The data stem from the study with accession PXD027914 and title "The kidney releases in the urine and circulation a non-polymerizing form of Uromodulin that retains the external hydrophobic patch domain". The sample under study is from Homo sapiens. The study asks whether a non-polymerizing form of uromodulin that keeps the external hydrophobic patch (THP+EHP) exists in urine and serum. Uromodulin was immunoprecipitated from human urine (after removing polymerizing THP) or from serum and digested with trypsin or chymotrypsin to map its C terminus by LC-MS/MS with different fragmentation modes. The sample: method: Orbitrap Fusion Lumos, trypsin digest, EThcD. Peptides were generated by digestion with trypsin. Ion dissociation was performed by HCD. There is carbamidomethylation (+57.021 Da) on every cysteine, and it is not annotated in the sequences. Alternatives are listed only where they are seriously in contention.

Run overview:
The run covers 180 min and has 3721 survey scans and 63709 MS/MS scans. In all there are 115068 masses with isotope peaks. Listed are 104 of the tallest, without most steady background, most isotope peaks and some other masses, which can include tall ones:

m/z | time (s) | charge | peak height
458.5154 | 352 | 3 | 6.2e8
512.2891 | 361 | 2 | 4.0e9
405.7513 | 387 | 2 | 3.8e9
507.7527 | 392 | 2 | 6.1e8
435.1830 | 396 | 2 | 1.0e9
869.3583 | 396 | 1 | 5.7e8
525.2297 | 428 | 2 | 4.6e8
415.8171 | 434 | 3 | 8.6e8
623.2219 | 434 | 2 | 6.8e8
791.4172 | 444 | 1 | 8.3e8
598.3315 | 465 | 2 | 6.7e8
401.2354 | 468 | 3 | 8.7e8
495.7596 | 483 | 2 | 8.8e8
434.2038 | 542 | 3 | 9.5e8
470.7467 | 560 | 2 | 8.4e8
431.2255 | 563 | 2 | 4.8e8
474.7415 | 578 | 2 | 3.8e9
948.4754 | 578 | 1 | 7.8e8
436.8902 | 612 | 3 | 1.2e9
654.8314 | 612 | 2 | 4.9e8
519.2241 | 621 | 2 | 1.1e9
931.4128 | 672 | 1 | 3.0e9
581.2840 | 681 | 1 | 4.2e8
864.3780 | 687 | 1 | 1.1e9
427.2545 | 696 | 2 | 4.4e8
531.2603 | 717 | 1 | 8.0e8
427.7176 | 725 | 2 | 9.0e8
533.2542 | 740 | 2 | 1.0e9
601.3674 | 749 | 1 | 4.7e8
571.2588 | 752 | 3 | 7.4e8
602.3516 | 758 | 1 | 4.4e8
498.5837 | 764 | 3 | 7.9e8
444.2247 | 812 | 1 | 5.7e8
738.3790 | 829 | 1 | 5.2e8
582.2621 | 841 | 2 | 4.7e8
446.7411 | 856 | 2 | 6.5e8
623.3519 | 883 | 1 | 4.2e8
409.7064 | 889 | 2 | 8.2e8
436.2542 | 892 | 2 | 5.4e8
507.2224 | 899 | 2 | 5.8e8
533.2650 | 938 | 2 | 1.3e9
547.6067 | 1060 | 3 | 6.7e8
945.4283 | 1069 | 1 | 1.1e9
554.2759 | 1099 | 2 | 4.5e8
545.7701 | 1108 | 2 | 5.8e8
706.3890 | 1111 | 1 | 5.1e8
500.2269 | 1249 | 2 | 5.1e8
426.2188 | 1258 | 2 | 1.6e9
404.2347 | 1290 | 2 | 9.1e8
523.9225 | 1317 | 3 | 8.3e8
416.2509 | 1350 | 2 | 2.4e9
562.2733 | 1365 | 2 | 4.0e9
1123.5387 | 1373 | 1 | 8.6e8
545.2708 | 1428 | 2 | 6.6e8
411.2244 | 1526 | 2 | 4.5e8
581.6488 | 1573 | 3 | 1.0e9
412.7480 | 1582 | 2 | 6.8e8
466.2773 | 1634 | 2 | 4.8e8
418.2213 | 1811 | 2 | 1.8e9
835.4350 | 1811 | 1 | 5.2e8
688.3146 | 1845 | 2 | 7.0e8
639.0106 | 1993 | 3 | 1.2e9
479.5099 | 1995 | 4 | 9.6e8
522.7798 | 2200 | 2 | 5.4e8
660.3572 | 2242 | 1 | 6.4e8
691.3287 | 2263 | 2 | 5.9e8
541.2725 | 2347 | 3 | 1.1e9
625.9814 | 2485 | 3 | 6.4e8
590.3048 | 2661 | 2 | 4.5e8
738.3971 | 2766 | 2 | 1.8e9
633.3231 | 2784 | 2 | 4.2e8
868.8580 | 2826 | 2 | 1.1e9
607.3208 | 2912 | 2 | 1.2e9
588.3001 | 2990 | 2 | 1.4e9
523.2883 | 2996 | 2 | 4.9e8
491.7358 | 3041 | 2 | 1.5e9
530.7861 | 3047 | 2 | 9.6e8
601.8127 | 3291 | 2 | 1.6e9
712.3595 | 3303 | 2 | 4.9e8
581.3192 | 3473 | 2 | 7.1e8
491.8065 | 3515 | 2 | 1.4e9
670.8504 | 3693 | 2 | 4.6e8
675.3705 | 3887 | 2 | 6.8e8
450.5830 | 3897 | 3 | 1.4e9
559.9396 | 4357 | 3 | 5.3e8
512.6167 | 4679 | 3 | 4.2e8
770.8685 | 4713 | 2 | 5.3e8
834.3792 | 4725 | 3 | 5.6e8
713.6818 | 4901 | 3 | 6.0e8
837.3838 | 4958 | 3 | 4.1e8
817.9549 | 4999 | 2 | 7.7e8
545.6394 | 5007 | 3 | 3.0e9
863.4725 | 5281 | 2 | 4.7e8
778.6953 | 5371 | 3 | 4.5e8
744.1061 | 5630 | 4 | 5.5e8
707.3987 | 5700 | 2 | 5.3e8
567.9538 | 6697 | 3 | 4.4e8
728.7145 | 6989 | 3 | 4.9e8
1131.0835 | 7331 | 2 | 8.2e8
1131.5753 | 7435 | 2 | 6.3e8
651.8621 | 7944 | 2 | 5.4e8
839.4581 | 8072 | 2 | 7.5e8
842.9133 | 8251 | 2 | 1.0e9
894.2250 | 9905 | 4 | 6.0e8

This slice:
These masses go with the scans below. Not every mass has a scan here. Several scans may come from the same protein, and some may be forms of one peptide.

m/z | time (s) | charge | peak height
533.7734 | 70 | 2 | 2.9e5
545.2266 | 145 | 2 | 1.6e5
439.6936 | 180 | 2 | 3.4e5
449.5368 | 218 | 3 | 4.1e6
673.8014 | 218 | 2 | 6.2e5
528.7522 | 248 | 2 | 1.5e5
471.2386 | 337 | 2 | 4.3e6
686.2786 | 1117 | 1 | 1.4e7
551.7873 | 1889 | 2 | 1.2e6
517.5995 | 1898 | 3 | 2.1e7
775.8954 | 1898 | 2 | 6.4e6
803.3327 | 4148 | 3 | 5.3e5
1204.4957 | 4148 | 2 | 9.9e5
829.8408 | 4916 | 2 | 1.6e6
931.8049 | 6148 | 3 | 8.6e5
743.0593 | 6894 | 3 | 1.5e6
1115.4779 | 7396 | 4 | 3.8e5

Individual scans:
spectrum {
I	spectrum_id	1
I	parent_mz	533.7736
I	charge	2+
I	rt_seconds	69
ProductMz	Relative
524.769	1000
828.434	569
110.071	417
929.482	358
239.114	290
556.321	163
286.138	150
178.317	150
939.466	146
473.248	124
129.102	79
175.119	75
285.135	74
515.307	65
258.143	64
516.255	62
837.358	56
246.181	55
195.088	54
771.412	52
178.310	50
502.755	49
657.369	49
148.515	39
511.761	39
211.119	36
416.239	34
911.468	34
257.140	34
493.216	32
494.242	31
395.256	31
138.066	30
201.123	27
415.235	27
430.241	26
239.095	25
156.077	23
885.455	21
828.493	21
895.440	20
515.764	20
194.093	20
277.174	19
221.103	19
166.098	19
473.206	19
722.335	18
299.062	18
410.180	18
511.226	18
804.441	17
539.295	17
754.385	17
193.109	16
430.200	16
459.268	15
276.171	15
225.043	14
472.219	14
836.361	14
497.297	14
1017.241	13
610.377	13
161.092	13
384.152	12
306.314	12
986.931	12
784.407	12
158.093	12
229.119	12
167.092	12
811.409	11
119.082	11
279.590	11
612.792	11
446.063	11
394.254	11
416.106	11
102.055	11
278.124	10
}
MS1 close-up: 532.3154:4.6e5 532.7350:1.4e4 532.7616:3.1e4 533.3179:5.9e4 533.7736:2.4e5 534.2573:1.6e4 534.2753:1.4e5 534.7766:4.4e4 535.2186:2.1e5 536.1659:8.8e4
Top hit: HTGNTPGQVR, probability 0.99
Ions assigned: 110.071 imm H; 158.093 y1-NH3; 175.119 y1; 211.119 a2; 221.103 b2-H2O; 239.114 b2; 278.124 b3-H2O; 410.180 b4; 459.268 y4; 493.216 b5-H2O; 511.226 b5; 524.769 prec-H2O^2; 539.295 y5-NH3; 556.321 y5; 657.369 y6; 754.385 y7-NH3; 771.412 y7; 811.409 y8-NH3; 828.434 y8; 911.468 y9-H2O; 929.482 y9

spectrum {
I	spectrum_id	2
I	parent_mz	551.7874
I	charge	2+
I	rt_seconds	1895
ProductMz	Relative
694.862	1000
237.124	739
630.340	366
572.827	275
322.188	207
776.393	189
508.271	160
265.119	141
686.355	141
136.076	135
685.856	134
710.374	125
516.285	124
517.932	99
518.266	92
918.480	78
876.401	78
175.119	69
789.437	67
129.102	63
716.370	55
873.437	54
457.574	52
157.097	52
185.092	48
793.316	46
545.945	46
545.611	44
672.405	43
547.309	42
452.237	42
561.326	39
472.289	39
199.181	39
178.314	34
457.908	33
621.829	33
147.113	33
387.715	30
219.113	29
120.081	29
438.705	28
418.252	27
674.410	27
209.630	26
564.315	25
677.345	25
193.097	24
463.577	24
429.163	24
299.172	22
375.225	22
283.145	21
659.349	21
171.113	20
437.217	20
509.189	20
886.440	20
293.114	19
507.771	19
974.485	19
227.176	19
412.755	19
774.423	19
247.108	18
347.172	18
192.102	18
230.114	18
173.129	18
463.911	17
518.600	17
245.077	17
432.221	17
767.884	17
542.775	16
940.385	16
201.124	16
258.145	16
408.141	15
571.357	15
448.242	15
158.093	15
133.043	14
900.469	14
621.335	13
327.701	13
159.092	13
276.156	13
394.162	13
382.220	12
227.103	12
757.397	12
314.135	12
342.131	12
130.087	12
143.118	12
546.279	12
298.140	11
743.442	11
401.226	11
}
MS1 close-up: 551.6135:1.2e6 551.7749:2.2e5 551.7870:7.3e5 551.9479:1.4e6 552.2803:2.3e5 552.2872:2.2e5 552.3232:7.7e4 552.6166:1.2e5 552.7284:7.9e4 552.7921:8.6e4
Top hit: SPEN[Deamidated]ISVVEK, probability 0.90
Ions assigned: 129.102 y1-H2O; 130.087 y1-NH3; 147.113 y1; 157.097 a2; 185.092 b2; 258.145 y2-H2O; 276.156 y2; 314.135 b3; 375.225 y3; 429.163 b4; 508.271 y9^2; 542.775 prec-H2O^2; 561.326 y5; 674.410 y6; 789.437 y7; 900.469 y8-H2O; 918.480 y8

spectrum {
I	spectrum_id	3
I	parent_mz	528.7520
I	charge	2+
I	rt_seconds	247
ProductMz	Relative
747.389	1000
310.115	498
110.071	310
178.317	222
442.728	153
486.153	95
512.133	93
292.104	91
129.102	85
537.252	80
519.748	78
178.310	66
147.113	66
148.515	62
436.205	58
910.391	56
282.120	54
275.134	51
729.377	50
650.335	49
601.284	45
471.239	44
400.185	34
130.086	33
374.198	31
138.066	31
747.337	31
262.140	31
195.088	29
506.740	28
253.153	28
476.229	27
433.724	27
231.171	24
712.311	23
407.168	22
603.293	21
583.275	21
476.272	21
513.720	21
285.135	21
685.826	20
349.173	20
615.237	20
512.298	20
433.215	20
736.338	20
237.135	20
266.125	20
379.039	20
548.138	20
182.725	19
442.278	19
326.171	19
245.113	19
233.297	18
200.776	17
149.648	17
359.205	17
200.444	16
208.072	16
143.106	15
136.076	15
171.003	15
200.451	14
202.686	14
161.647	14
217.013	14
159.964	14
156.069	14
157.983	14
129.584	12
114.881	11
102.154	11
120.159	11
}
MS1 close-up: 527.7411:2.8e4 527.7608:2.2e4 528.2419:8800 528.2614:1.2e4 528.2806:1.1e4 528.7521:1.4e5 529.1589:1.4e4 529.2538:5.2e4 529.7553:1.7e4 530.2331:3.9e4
Top hit: DGHPLTSSDK, probability 0.99
Ions assigned: 110.071 imm H; 129.102 y1-H2O; 130.086 y1-NH3; 147.113 y1; 195.088 int GH; 245.113 y2-NH3; 262.140 y2; 282.120 a3; 292.104 b3-H2O; 310.115 b3; 349.173 y3; 374.198 y7^2; 407.168 b4; 433.724 y8-H2O^2; 436.205 y4; 442.728 y8^2; 471.239 y9^2; 519.748 prec-H2O^2; 537.252 y5; 601.284 int PLTSSD; 603.293 b6-H2O; 650.335 y6; 729.377 y7-H2O; 747.389 y7; 910.391 b9

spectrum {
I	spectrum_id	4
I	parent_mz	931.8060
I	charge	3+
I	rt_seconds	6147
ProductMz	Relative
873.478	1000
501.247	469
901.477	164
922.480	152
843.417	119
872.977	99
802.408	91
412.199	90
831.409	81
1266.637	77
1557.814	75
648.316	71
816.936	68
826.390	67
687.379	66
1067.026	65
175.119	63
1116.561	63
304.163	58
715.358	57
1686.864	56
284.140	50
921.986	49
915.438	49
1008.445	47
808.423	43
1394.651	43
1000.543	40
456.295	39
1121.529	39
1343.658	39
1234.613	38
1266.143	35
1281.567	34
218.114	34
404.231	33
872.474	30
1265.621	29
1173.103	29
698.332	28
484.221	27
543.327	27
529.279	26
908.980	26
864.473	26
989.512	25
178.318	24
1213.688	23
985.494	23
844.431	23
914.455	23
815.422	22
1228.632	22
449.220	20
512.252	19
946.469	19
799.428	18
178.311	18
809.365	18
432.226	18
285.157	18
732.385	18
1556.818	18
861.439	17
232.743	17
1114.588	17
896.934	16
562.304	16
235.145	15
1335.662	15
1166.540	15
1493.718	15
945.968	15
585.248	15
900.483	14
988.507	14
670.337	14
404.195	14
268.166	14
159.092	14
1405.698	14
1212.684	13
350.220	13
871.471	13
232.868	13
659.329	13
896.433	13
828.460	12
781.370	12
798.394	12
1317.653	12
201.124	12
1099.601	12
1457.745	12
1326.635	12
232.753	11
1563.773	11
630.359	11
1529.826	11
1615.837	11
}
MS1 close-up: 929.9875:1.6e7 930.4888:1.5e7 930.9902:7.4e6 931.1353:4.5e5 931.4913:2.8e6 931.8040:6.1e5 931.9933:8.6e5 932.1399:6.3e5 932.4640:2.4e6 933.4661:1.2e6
Top hit: NKGCSSSTSVLLTLDNNVVN[Deamidated]GSSPAIR selected as M+2, probability 0.90
Ions assigned: 175.119 y1; 456.295 y4; 543.327 y5; 630.359 y6; 659.329 b13-H2O^2; 687.379 y7; 802.408 y8; 896.433 b17^2; 896.934 b17^2+i; 901.477 y9; 945.968 b18^2; 946.469 b18^2+i; 1000.543 y10; 1008.445 b10; 1114.588 y11; 1121.529 b11; 1228.632 y12; 1234.613 b12; 1317.653 b13-H2O; 1326.635 y13-NH3; 1335.662 b13; 1343.658 y13; 1563.773 b15

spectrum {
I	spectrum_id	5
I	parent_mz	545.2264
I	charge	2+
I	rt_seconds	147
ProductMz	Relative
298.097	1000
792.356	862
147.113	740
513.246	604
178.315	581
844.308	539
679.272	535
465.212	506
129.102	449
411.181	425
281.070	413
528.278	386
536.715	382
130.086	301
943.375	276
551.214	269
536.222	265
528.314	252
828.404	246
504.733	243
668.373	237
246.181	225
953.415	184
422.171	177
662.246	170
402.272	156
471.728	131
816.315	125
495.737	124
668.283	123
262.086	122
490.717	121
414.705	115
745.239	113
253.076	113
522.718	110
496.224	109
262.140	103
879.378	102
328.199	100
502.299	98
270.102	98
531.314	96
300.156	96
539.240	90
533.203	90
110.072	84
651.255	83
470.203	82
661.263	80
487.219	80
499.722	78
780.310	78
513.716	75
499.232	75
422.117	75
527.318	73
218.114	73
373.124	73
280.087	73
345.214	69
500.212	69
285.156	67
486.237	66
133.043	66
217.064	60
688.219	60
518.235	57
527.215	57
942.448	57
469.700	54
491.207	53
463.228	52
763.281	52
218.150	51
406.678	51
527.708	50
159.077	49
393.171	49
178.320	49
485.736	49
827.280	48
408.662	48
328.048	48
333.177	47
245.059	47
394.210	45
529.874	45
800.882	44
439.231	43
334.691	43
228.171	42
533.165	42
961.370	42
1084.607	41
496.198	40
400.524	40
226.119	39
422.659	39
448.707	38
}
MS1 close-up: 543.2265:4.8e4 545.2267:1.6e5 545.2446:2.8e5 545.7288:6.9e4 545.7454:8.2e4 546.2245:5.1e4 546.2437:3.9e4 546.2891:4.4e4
Top hit: CHIQECDK, probability 0.99
Ions assigned: 110.072 imm H; 129.102 y1-H2O; 130.086 y1-NH3; 133.043 a1; 147.113 y1; 262.140 y2; 270.102 a2; 280.087 b2-H2O; 298.097 b2; 393.171 b3-H2O; 411.181 b3; 422.171 y3; 465.212 y7^2; 533.165 int QECD; 533.203 y4-H2O; 536.222 prec-H2O^2; 536.715 prec-NH3^2; 539.240 b4; 551.214 y4; 651.255 b5-NH3; 661.263 y5-H2O; 662.246 y5-NH3; 668.283 b5; 679.272 y5; 792.356 y6

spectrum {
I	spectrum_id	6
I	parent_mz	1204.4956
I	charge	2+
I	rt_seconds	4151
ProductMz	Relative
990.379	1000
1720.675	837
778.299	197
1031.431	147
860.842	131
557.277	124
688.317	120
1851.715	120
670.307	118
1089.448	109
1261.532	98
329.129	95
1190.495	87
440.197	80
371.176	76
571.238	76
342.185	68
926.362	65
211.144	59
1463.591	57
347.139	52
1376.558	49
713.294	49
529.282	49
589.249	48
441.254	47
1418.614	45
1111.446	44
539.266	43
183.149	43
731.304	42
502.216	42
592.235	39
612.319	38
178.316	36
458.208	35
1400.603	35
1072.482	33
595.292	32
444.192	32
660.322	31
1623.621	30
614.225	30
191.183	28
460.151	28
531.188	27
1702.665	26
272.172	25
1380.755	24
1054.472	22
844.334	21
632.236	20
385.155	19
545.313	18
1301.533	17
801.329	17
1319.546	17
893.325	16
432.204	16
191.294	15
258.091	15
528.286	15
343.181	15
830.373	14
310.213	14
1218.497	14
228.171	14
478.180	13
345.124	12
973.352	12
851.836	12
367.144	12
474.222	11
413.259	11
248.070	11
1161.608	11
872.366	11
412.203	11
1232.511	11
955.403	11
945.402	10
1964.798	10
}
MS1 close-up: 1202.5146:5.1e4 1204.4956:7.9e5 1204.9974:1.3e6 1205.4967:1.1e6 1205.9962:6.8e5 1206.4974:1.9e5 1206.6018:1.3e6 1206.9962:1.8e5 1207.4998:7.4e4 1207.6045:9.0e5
Top hit: VSCPIMPCSN[Deamidated]ATVPDGECCPR, probability 0.99
Ions assigned: 183.149 int PI-CO; 211.144 int PI; 248.070 int SC; 258.091 int CP; 272.172 y2; 329.129 b3-H2O; 342.185 int PIM; 345.124 int SCP; 347.139 b3; 371.176 int CPI; 432.204 y3; 444.192 b4; 458.208 int SCPI; 460.151 int PCSN[Deamidated]; 502.216 int CPIM; 529.282 a5; 531.188 int PCSN[Deamidated]A; 539.266 b5-H2O; 557.277 b5; 592.235 y4; 632.236 int PCSN[Deamidated]AT; 660.322 a6; 670.307 b6-H2O; 688.317 b6; 778.299 y6; 851.836 y15-H2O^2; 860.842 y15^2; 893.325 y7; 926.362 y16^2; 945.402 b8; 973.352 y8-NH3; 990.379 y8; 1031.431 y18^2; 1089.448 y9; 1111.446 y19^2; 1190.495 y10; 1218.497 b11; 1261.532 y11; 1301.533 b12-H2O; 1319.546 b12; 1376.558 y12; 1400.603 b13-H2O; 1418.614 b13; 1463.591 y13; 1623.621 y14; 1702.665 y15-H2O; 1720.675 y15; 1851.715 y16; 1964.798 y17

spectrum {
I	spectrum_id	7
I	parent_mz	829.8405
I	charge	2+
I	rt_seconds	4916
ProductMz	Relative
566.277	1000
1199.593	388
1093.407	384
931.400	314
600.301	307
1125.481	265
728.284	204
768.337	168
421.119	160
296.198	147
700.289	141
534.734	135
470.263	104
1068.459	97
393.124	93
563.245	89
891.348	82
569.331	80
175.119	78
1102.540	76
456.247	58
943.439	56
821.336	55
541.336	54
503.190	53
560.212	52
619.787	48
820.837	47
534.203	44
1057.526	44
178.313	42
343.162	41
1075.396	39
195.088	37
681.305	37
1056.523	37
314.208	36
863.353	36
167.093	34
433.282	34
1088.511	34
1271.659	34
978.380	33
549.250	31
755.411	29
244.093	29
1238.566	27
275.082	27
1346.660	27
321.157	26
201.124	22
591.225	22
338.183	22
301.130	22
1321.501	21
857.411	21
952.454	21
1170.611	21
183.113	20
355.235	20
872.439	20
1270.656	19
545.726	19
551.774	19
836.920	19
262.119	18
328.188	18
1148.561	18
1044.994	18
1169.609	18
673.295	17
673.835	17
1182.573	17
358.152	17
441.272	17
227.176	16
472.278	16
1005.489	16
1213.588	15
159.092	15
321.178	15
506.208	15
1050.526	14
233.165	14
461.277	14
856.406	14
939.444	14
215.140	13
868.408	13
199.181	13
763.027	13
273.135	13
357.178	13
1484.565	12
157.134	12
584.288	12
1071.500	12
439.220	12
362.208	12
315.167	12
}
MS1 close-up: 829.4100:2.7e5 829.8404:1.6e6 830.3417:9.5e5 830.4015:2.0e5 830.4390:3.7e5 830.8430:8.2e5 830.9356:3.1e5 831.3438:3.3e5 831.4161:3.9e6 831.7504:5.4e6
Top hit: CN[Ammonia-loss]YLGHYSDPMYR, probability 0.55
Ions assigned: 167.093 int GH-CO; 175.119 y1; 195.088 int GH; 273.135 int HY-CO; 301.130 int HY; 321.157 y2-NH3; 338.183 y2; 358.152 int GHY; 393.124 a3; 421.119 b3; 503.190 int HYSD; 506.208 a4; 534.203 b4; 534.734 y8^2; 549.250 y4-NH3; 563.245 y9^2; 566.277 y4; 591.225 b5; 619.787 y10^2; 681.305 y5; 700.289 a6; 728.284 b6; 768.337 y6; 820.837 prec-H2O^2; 821.336 prec-NH3^2; 863.353 a7; 891.348 b7; 931.400 y7; 978.380 b8; 1068.459 y8; 1075.396 b9-H2O; 1093.407 b9; 1125.481 y9; 1238.566 y10; 1321.501 b11; 1484.565 b12

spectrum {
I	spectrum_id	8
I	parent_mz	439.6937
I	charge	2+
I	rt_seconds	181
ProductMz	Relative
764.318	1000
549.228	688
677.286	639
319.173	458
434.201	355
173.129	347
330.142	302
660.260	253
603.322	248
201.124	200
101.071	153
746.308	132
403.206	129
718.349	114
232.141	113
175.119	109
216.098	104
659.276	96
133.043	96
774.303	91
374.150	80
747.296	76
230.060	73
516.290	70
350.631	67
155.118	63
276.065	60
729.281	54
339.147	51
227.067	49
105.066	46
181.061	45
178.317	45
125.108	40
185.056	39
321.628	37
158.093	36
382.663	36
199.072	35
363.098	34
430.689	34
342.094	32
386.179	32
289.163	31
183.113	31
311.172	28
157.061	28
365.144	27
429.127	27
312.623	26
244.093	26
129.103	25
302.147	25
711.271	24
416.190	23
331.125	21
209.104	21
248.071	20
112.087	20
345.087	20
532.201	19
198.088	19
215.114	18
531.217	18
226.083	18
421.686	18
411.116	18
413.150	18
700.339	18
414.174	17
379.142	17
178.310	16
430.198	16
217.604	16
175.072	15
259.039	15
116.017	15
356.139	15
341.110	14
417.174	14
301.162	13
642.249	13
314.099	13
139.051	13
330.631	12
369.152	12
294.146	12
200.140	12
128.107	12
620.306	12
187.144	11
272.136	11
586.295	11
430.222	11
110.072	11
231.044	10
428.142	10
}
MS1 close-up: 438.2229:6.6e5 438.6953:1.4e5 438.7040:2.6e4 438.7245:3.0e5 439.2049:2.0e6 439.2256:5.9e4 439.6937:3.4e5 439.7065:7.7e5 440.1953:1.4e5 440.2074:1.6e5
Top hit: CDSLNNR, probability 0.90
Ions assigned: 112.087 imm R-NH3; 133.043 a1; 158.093 y1-NH3; 175.119 y1; 248.071 a2; 272.136 y2-NH3; 276.065 b2; 289.163 y2; 345.087 b3-H2O; 363.098 b3; 386.179 y3-NH3; 403.206 y3; 430.689 prec-H2O^2; 516.290 y4; 586.295 y5-NH3; 603.322 y5; 700.339 y6-H2O; 718.349 y6

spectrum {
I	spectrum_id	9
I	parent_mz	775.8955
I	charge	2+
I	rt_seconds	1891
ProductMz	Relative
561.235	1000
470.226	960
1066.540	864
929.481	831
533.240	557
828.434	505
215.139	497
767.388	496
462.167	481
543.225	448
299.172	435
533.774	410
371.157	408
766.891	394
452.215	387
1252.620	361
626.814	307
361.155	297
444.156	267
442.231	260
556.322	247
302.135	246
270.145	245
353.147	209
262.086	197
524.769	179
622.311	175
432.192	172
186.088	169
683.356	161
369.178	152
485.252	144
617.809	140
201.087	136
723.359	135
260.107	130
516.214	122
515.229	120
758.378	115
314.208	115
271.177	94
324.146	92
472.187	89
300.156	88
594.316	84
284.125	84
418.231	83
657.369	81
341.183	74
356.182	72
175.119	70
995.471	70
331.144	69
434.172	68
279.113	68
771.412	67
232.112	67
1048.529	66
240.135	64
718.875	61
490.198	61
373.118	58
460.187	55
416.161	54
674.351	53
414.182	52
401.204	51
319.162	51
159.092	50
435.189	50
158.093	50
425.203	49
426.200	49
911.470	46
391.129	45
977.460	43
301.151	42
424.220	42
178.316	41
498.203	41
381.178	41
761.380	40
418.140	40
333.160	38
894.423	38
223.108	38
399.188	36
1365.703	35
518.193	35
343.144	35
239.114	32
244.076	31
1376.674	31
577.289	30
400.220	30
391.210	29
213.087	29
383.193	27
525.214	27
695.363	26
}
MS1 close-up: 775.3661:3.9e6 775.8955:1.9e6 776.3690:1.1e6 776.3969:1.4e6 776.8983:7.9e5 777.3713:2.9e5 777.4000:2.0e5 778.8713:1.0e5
Against scan 1, this peptide measures about 484.24 Da heavier. The peaks in common include scan 1's y1, y5, y6, y7, y8 and y9. Moved by the same mass: that scan's b2 to 723.359 (b6 here), b4 to 894.423 (b8 here), b5 to 995.471 (b9 here).
Top hit: NALWHTGNTPGQVR, probability 0.99
Ions assigned: 158.093 a2; 159.092 imm W; 175.119 y1; 186.088 b2; 239.114 int HT; 271.177 a3; 299.172 b3; 324.146 int WH; 485.252 b4; 524.769 y10-H2O^2; 533.774 y10^2; 556.322 y5; 594.316 a5; 617.809 y11-H2O^2; 622.311 b5; 626.814 y11^2; 657.369 y6; 674.351 y12-H2O^2; 683.356 y12^2; 695.363 a6; 718.875 y13^2; 723.359 b6; 766.891 prec-H2O^2; 767.388 prec-NH3^2; 771.412 y7; 828.434 y8; 894.423 b8; 911.470 y9-H2O; 929.481 y9; 977.460 b9-H2O; 995.471 b9; 1048.529 y10-H2O; 1066.540 y10; 1252.620 y11; 1365.703 y12; 1376.674 b13

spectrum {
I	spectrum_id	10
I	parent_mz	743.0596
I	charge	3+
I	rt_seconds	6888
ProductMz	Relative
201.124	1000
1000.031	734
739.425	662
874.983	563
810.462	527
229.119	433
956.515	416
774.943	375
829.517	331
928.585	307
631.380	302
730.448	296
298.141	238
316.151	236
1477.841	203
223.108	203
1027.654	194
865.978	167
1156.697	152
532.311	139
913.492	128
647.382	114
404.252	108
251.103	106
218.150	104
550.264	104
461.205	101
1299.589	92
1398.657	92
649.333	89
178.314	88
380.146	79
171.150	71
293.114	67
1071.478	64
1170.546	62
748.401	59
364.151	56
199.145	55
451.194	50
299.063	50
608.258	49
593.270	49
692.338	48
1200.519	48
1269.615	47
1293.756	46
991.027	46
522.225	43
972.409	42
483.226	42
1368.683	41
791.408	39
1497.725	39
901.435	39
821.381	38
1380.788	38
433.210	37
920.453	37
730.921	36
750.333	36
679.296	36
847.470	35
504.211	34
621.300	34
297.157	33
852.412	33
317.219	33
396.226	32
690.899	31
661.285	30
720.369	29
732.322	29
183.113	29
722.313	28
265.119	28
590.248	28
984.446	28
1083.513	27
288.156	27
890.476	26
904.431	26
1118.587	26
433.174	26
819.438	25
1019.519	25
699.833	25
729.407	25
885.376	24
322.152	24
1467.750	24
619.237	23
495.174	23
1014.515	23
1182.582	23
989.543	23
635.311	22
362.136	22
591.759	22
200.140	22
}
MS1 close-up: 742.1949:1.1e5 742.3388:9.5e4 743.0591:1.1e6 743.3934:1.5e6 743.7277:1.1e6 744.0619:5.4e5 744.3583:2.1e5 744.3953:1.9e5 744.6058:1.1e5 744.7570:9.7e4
Top hit: N[Deamidated]LSYEAAPSHEVVVVVQSVAK, probability 0.98
Ions assigned: 171.150 int VV-CO; 199.145 int VV; 200.140 y2-H2O; 201.124 a2; 218.150 y2; 223.108 int SY-CO; 229.119 b2; 251.103 int SY; 265.119 int YE-CO; 288.156 a3; 293.114 int YE; 298.141 b3-H2O; 316.151 b3; 317.219 y3; 322.152 int PSH; 362.136 int SYE-H2O; 364.151 int YEA; 380.146 int SYE; 404.252 y4; 451.194 int PSHE; 461.205 b4-H2O; 532.311 y5; 550.264 int PSHEV; 590.248 b5-H2O; 591.759 b11-H2O^2; 608.258 b5; 631.380 y6; 647.382 y12^2; 649.333 int PSHEVV; 661.285 b6-H2O; 679.296 b6; 690.899 y13^2; 699.833 b13^2; 730.448 y7; 732.322 b7-H2O; 739.425 y14^2; 750.333 b7; 774.943 y15^2; 810.462 y16^2; 829.517 y8; 865.978 y17-H2O^2; 874.983 y17^2; 928.585 y9; 956.515 y18^2; 991.027 y19-H2O^2; 1000.031 y19^2; 1027.654 y10; 1071.478 b10; 1156.697 y11; 1200.519 b11; 1293.756 y12; 1299.589 b12; 1380.788 y13; 1398.657 b13; 1477.841 y14; 1497.725 b14

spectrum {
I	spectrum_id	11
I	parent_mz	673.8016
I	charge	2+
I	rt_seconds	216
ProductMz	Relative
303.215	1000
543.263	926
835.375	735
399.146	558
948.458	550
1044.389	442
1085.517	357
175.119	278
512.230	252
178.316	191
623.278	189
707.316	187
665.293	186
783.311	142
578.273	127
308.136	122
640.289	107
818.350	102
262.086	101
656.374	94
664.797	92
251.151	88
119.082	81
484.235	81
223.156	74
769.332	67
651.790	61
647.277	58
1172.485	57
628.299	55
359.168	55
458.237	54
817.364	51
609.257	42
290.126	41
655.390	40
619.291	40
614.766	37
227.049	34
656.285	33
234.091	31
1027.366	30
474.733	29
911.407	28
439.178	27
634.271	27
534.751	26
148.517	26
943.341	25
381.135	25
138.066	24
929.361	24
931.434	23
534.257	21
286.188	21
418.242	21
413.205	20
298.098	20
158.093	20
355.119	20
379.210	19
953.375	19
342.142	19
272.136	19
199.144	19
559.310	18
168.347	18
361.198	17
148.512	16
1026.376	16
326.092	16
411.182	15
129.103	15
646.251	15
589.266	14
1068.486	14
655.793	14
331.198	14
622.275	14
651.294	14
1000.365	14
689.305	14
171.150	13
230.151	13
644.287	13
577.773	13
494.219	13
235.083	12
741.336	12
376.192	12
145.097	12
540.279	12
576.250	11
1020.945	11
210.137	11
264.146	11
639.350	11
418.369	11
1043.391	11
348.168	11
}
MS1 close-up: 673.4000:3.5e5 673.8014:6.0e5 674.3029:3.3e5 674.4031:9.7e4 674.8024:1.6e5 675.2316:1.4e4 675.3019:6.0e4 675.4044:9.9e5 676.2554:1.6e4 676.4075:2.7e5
Top hit: TCHIQECDKR, probability 0.99
Ions assigned: 158.093 y1-NH3; 175.119 y1; 223.156 int HI-CO; 234.091 a2; 251.151 int HI; 262.086 b2; 286.188 y2-NH3; 298.098 int CH; 303.215 y2; 379.210 int HIQ; 381.135 b3-H2O; 399.146 b3; 411.182 int CHI; 418.242 y3; 474.733 y7^2; 484.235 a4; 494.219 b4-H2O; 512.230 b4; 534.257 y8-H2O^2; 534.751 y8-NH3^2; 543.263 y8^2; 578.273 y4; 614.766 y9-NH3^2; 622.275 b5-H2O; 623.278 y9^2; 640.289 b5; 664.797 prec-H2O^2; 665.293 prec-NH3^2; 689.305 y5-H2O; 707.316 y5; 741.336 a6; 769.332 b6; 817.364 y6-H2O; 818.350 y6-NH3; 835.375 y6; 929.361 b7; 931.434 y7-NH3; 948.458 y7; 1026.376 b8-H2O; 1027.366 b8-NH3; 1044.389 b8; 1068.486 y8-NH3; 1085.517 y8; 1172.485 b9

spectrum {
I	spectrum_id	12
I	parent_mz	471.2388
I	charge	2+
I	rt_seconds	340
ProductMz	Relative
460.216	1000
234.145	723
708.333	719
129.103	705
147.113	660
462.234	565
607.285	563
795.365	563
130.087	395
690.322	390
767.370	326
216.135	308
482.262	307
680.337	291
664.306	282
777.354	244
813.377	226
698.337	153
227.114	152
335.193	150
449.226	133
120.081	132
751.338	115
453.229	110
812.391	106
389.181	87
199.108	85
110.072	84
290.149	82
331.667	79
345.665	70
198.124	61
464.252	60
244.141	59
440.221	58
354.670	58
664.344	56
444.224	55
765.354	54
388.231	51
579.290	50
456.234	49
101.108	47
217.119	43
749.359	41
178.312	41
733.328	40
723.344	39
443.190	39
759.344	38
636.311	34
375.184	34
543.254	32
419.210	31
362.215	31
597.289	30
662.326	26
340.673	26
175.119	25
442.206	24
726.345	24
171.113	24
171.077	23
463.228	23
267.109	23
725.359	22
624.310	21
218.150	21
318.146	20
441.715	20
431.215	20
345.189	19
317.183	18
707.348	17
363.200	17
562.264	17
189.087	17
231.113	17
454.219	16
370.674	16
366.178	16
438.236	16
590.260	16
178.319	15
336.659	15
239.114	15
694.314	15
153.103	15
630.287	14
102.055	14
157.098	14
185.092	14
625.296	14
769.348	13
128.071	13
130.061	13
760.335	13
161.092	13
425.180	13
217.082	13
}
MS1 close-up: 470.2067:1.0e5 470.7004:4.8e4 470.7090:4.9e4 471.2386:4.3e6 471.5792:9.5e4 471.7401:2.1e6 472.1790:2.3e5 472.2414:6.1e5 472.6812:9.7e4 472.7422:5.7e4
Top hit: SRTN[Deamidated]FTSK, probability 0.99
Ions assigned: 101.108 imm K; 120.081 imm F; 129.103 y1-H2O; 130.087 y1-NH3; 147.113 y1; 161.092 int TS-CO; 171.077 int TS-H2O; 189.087 int TS; 216.135 y2-H2O; 217.082 int TN[Deamidated]; 217.119 y2-NH3; 227.114 b2-NH3; 234.145 y2; 244.141 b2; 317.183 y3-H2O; 335.193 y3; 345.189 b3; 345.665 b6-H2O^2; 354.670 b6^2; 389.181 b7-H2O^2; 419.210 y7-NH3^2; 442.206 b4-H2O; 443.190 b4-NH3; 460.216 b4; 462.234 prec-H2O^2; 464.252 y4-H2O; 482.262 y4; 579.290 a5; 590.260 b5-NH3; 597.289 y5; 607.285 b5; 680.337 a6; 690.322 b6-H2O; 698.337 y6; 708.333 b6; 767.370 a7; 777.354 b7-H2O; 795.365 b7

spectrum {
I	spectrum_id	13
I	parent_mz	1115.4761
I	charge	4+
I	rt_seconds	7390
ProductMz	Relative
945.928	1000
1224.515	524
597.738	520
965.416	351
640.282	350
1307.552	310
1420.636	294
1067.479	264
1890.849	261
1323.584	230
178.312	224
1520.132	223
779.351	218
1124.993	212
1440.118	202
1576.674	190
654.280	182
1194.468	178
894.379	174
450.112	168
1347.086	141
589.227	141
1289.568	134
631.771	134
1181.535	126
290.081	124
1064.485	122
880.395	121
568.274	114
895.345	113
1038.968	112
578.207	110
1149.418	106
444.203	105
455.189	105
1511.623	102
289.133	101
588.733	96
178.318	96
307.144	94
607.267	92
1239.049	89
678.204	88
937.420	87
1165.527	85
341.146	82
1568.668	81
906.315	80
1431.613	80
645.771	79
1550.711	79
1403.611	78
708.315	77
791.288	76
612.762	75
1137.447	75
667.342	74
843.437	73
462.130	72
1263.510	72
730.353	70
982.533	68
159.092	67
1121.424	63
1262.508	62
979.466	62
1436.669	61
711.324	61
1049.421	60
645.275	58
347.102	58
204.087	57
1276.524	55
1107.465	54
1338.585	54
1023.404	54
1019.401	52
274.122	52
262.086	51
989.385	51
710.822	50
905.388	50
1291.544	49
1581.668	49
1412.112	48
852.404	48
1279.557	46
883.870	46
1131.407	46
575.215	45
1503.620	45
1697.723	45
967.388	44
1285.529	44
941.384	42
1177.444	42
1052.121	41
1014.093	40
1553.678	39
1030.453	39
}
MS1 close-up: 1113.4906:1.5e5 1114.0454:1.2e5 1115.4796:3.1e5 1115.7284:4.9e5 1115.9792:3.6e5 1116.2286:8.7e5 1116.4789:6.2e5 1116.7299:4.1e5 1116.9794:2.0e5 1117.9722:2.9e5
Top hit: CECKPGYAGNGIICGEDTDLDGWPNENLVCVAN[Deamidated]ATYHCK, probability 0.99
Ions assigned: 159.092 imm W; 262.086 a2; 274.122 int IC; 289.133 y2-H2O; 290.081 b2; 307.144 y2; 341.146 int PNE; 347.102 int CGE; 444.203 y3; 450.112 b3; 455.189 int PNEN; 462.130 int CGED; 568.274 int PNENL; 578.207 b4; 588.733 b11-H2O^2; 589.227 b11-NH3^2; 597.738 b11^2; 607.267 y4; 612.762 y10^2; 645.275 b12-H2O^2; 645.771 b12-NH3^2; 654.280 b12^2; 667.342 int PNENLV; 708.315 y5; 710.822 b13^2; 711.324 b13^2+i; 779.351 y6; 883.870 b16^2; 894.379 y7; 895.345 b7; 937.420 y16-NH3^2; 941.384 b17^2; 945.928 y16^2; 965.416 y8; 1023.404 b9; 1030.453 y17-NH3^2; 1038.968 y17^2; 1049.421 b19^2; 1064.485 y9; 1067.479 y18^2; 1124.993 y19^2; 1137.447 b10; 1177.444 b11-NH3; 1181.535 y20^2; 1194.468 b11; 1224.515 y10; 1239.049 y21^2; 1276.524 b23-NH3^2; 1279.557 a12; 1289.568 y22^2; 1307.552 b12; 1323.584 y11; 1338.585 y23-NH3^2; 1347.086 y23^2; 1403.611 b13-NH3; 1420.636 b13; 1431.613 y25-NH3^2; 1436.669 y12; 1440.118 y25^2; 1511.623 y26-NH3^2; 1520.132 y26^2; 1550.711 y13; 1568.668 b28^2; 1576.674 y27^2; 1890.849 y16

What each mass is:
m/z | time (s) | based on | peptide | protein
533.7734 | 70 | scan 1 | HTGNTPGQVR | THBS1 (or a close relative)
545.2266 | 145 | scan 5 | CHIQECDK | THBS1
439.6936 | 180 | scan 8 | CDSLNNR | THBS1
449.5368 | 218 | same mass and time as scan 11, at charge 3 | TCHIQECDKR | THBS1
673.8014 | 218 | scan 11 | TCHIQECDKR | THBS1
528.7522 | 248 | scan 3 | DGHPLTSSDK | HMCN1
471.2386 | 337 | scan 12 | SRTN[Deamidated]FTSK | THY1
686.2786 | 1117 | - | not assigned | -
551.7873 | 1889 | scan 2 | SPEN[Deamidated]ISVVEK | HMCN1
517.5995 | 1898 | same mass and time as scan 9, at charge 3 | NALWHTGNTPGQVR | THBS1 (or a close relative)
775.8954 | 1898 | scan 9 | NALWHTGNTPGQVR | THBS1 (or a close relative)
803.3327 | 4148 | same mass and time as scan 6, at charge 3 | VSCPIMPCSN[Deamidated]ATVPDGECCPR | THBS1
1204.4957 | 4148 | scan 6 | VSCPIMPCSN[Deamidated]ATVPDGECCPR | THBS1
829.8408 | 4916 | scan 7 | CN[Ammonia-loss]YLGHYSDPMYR (uncertain) | THBS1, if the peptide is right
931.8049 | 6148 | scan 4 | NKGCSSSTSVLLTLDNNVVN[Deamidated]GSSPAIR selected as M+2 | THBS1
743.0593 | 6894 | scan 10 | N[Deamidated]LSYEAAPSHEVVVVVQSVAK | CDH16
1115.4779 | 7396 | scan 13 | CECKPGYAGNGIICGEDTDLDGWPNENLVCVAN[Deamidated]ATYHCK | THBS1

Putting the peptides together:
- Scans 1, 4, 5, 6, 8, 9, 11 and 13: 8 peptides of Thrombospondin-1 (THBS1, P07996). These scans cover residues 229-255, 351-371, 406-412, 422-431, 676-714 and 1078-1091 of its 1170 residues. 2 of the peptides could also come from a close relative. Scan 7 may belong here too.
- Scans 2 and 3: 2 peptides of Hemicentin-1 (HMCN1, Q96RW7). These scans cover residues 2392-2401 and 2814-2823 of its 5635 residues.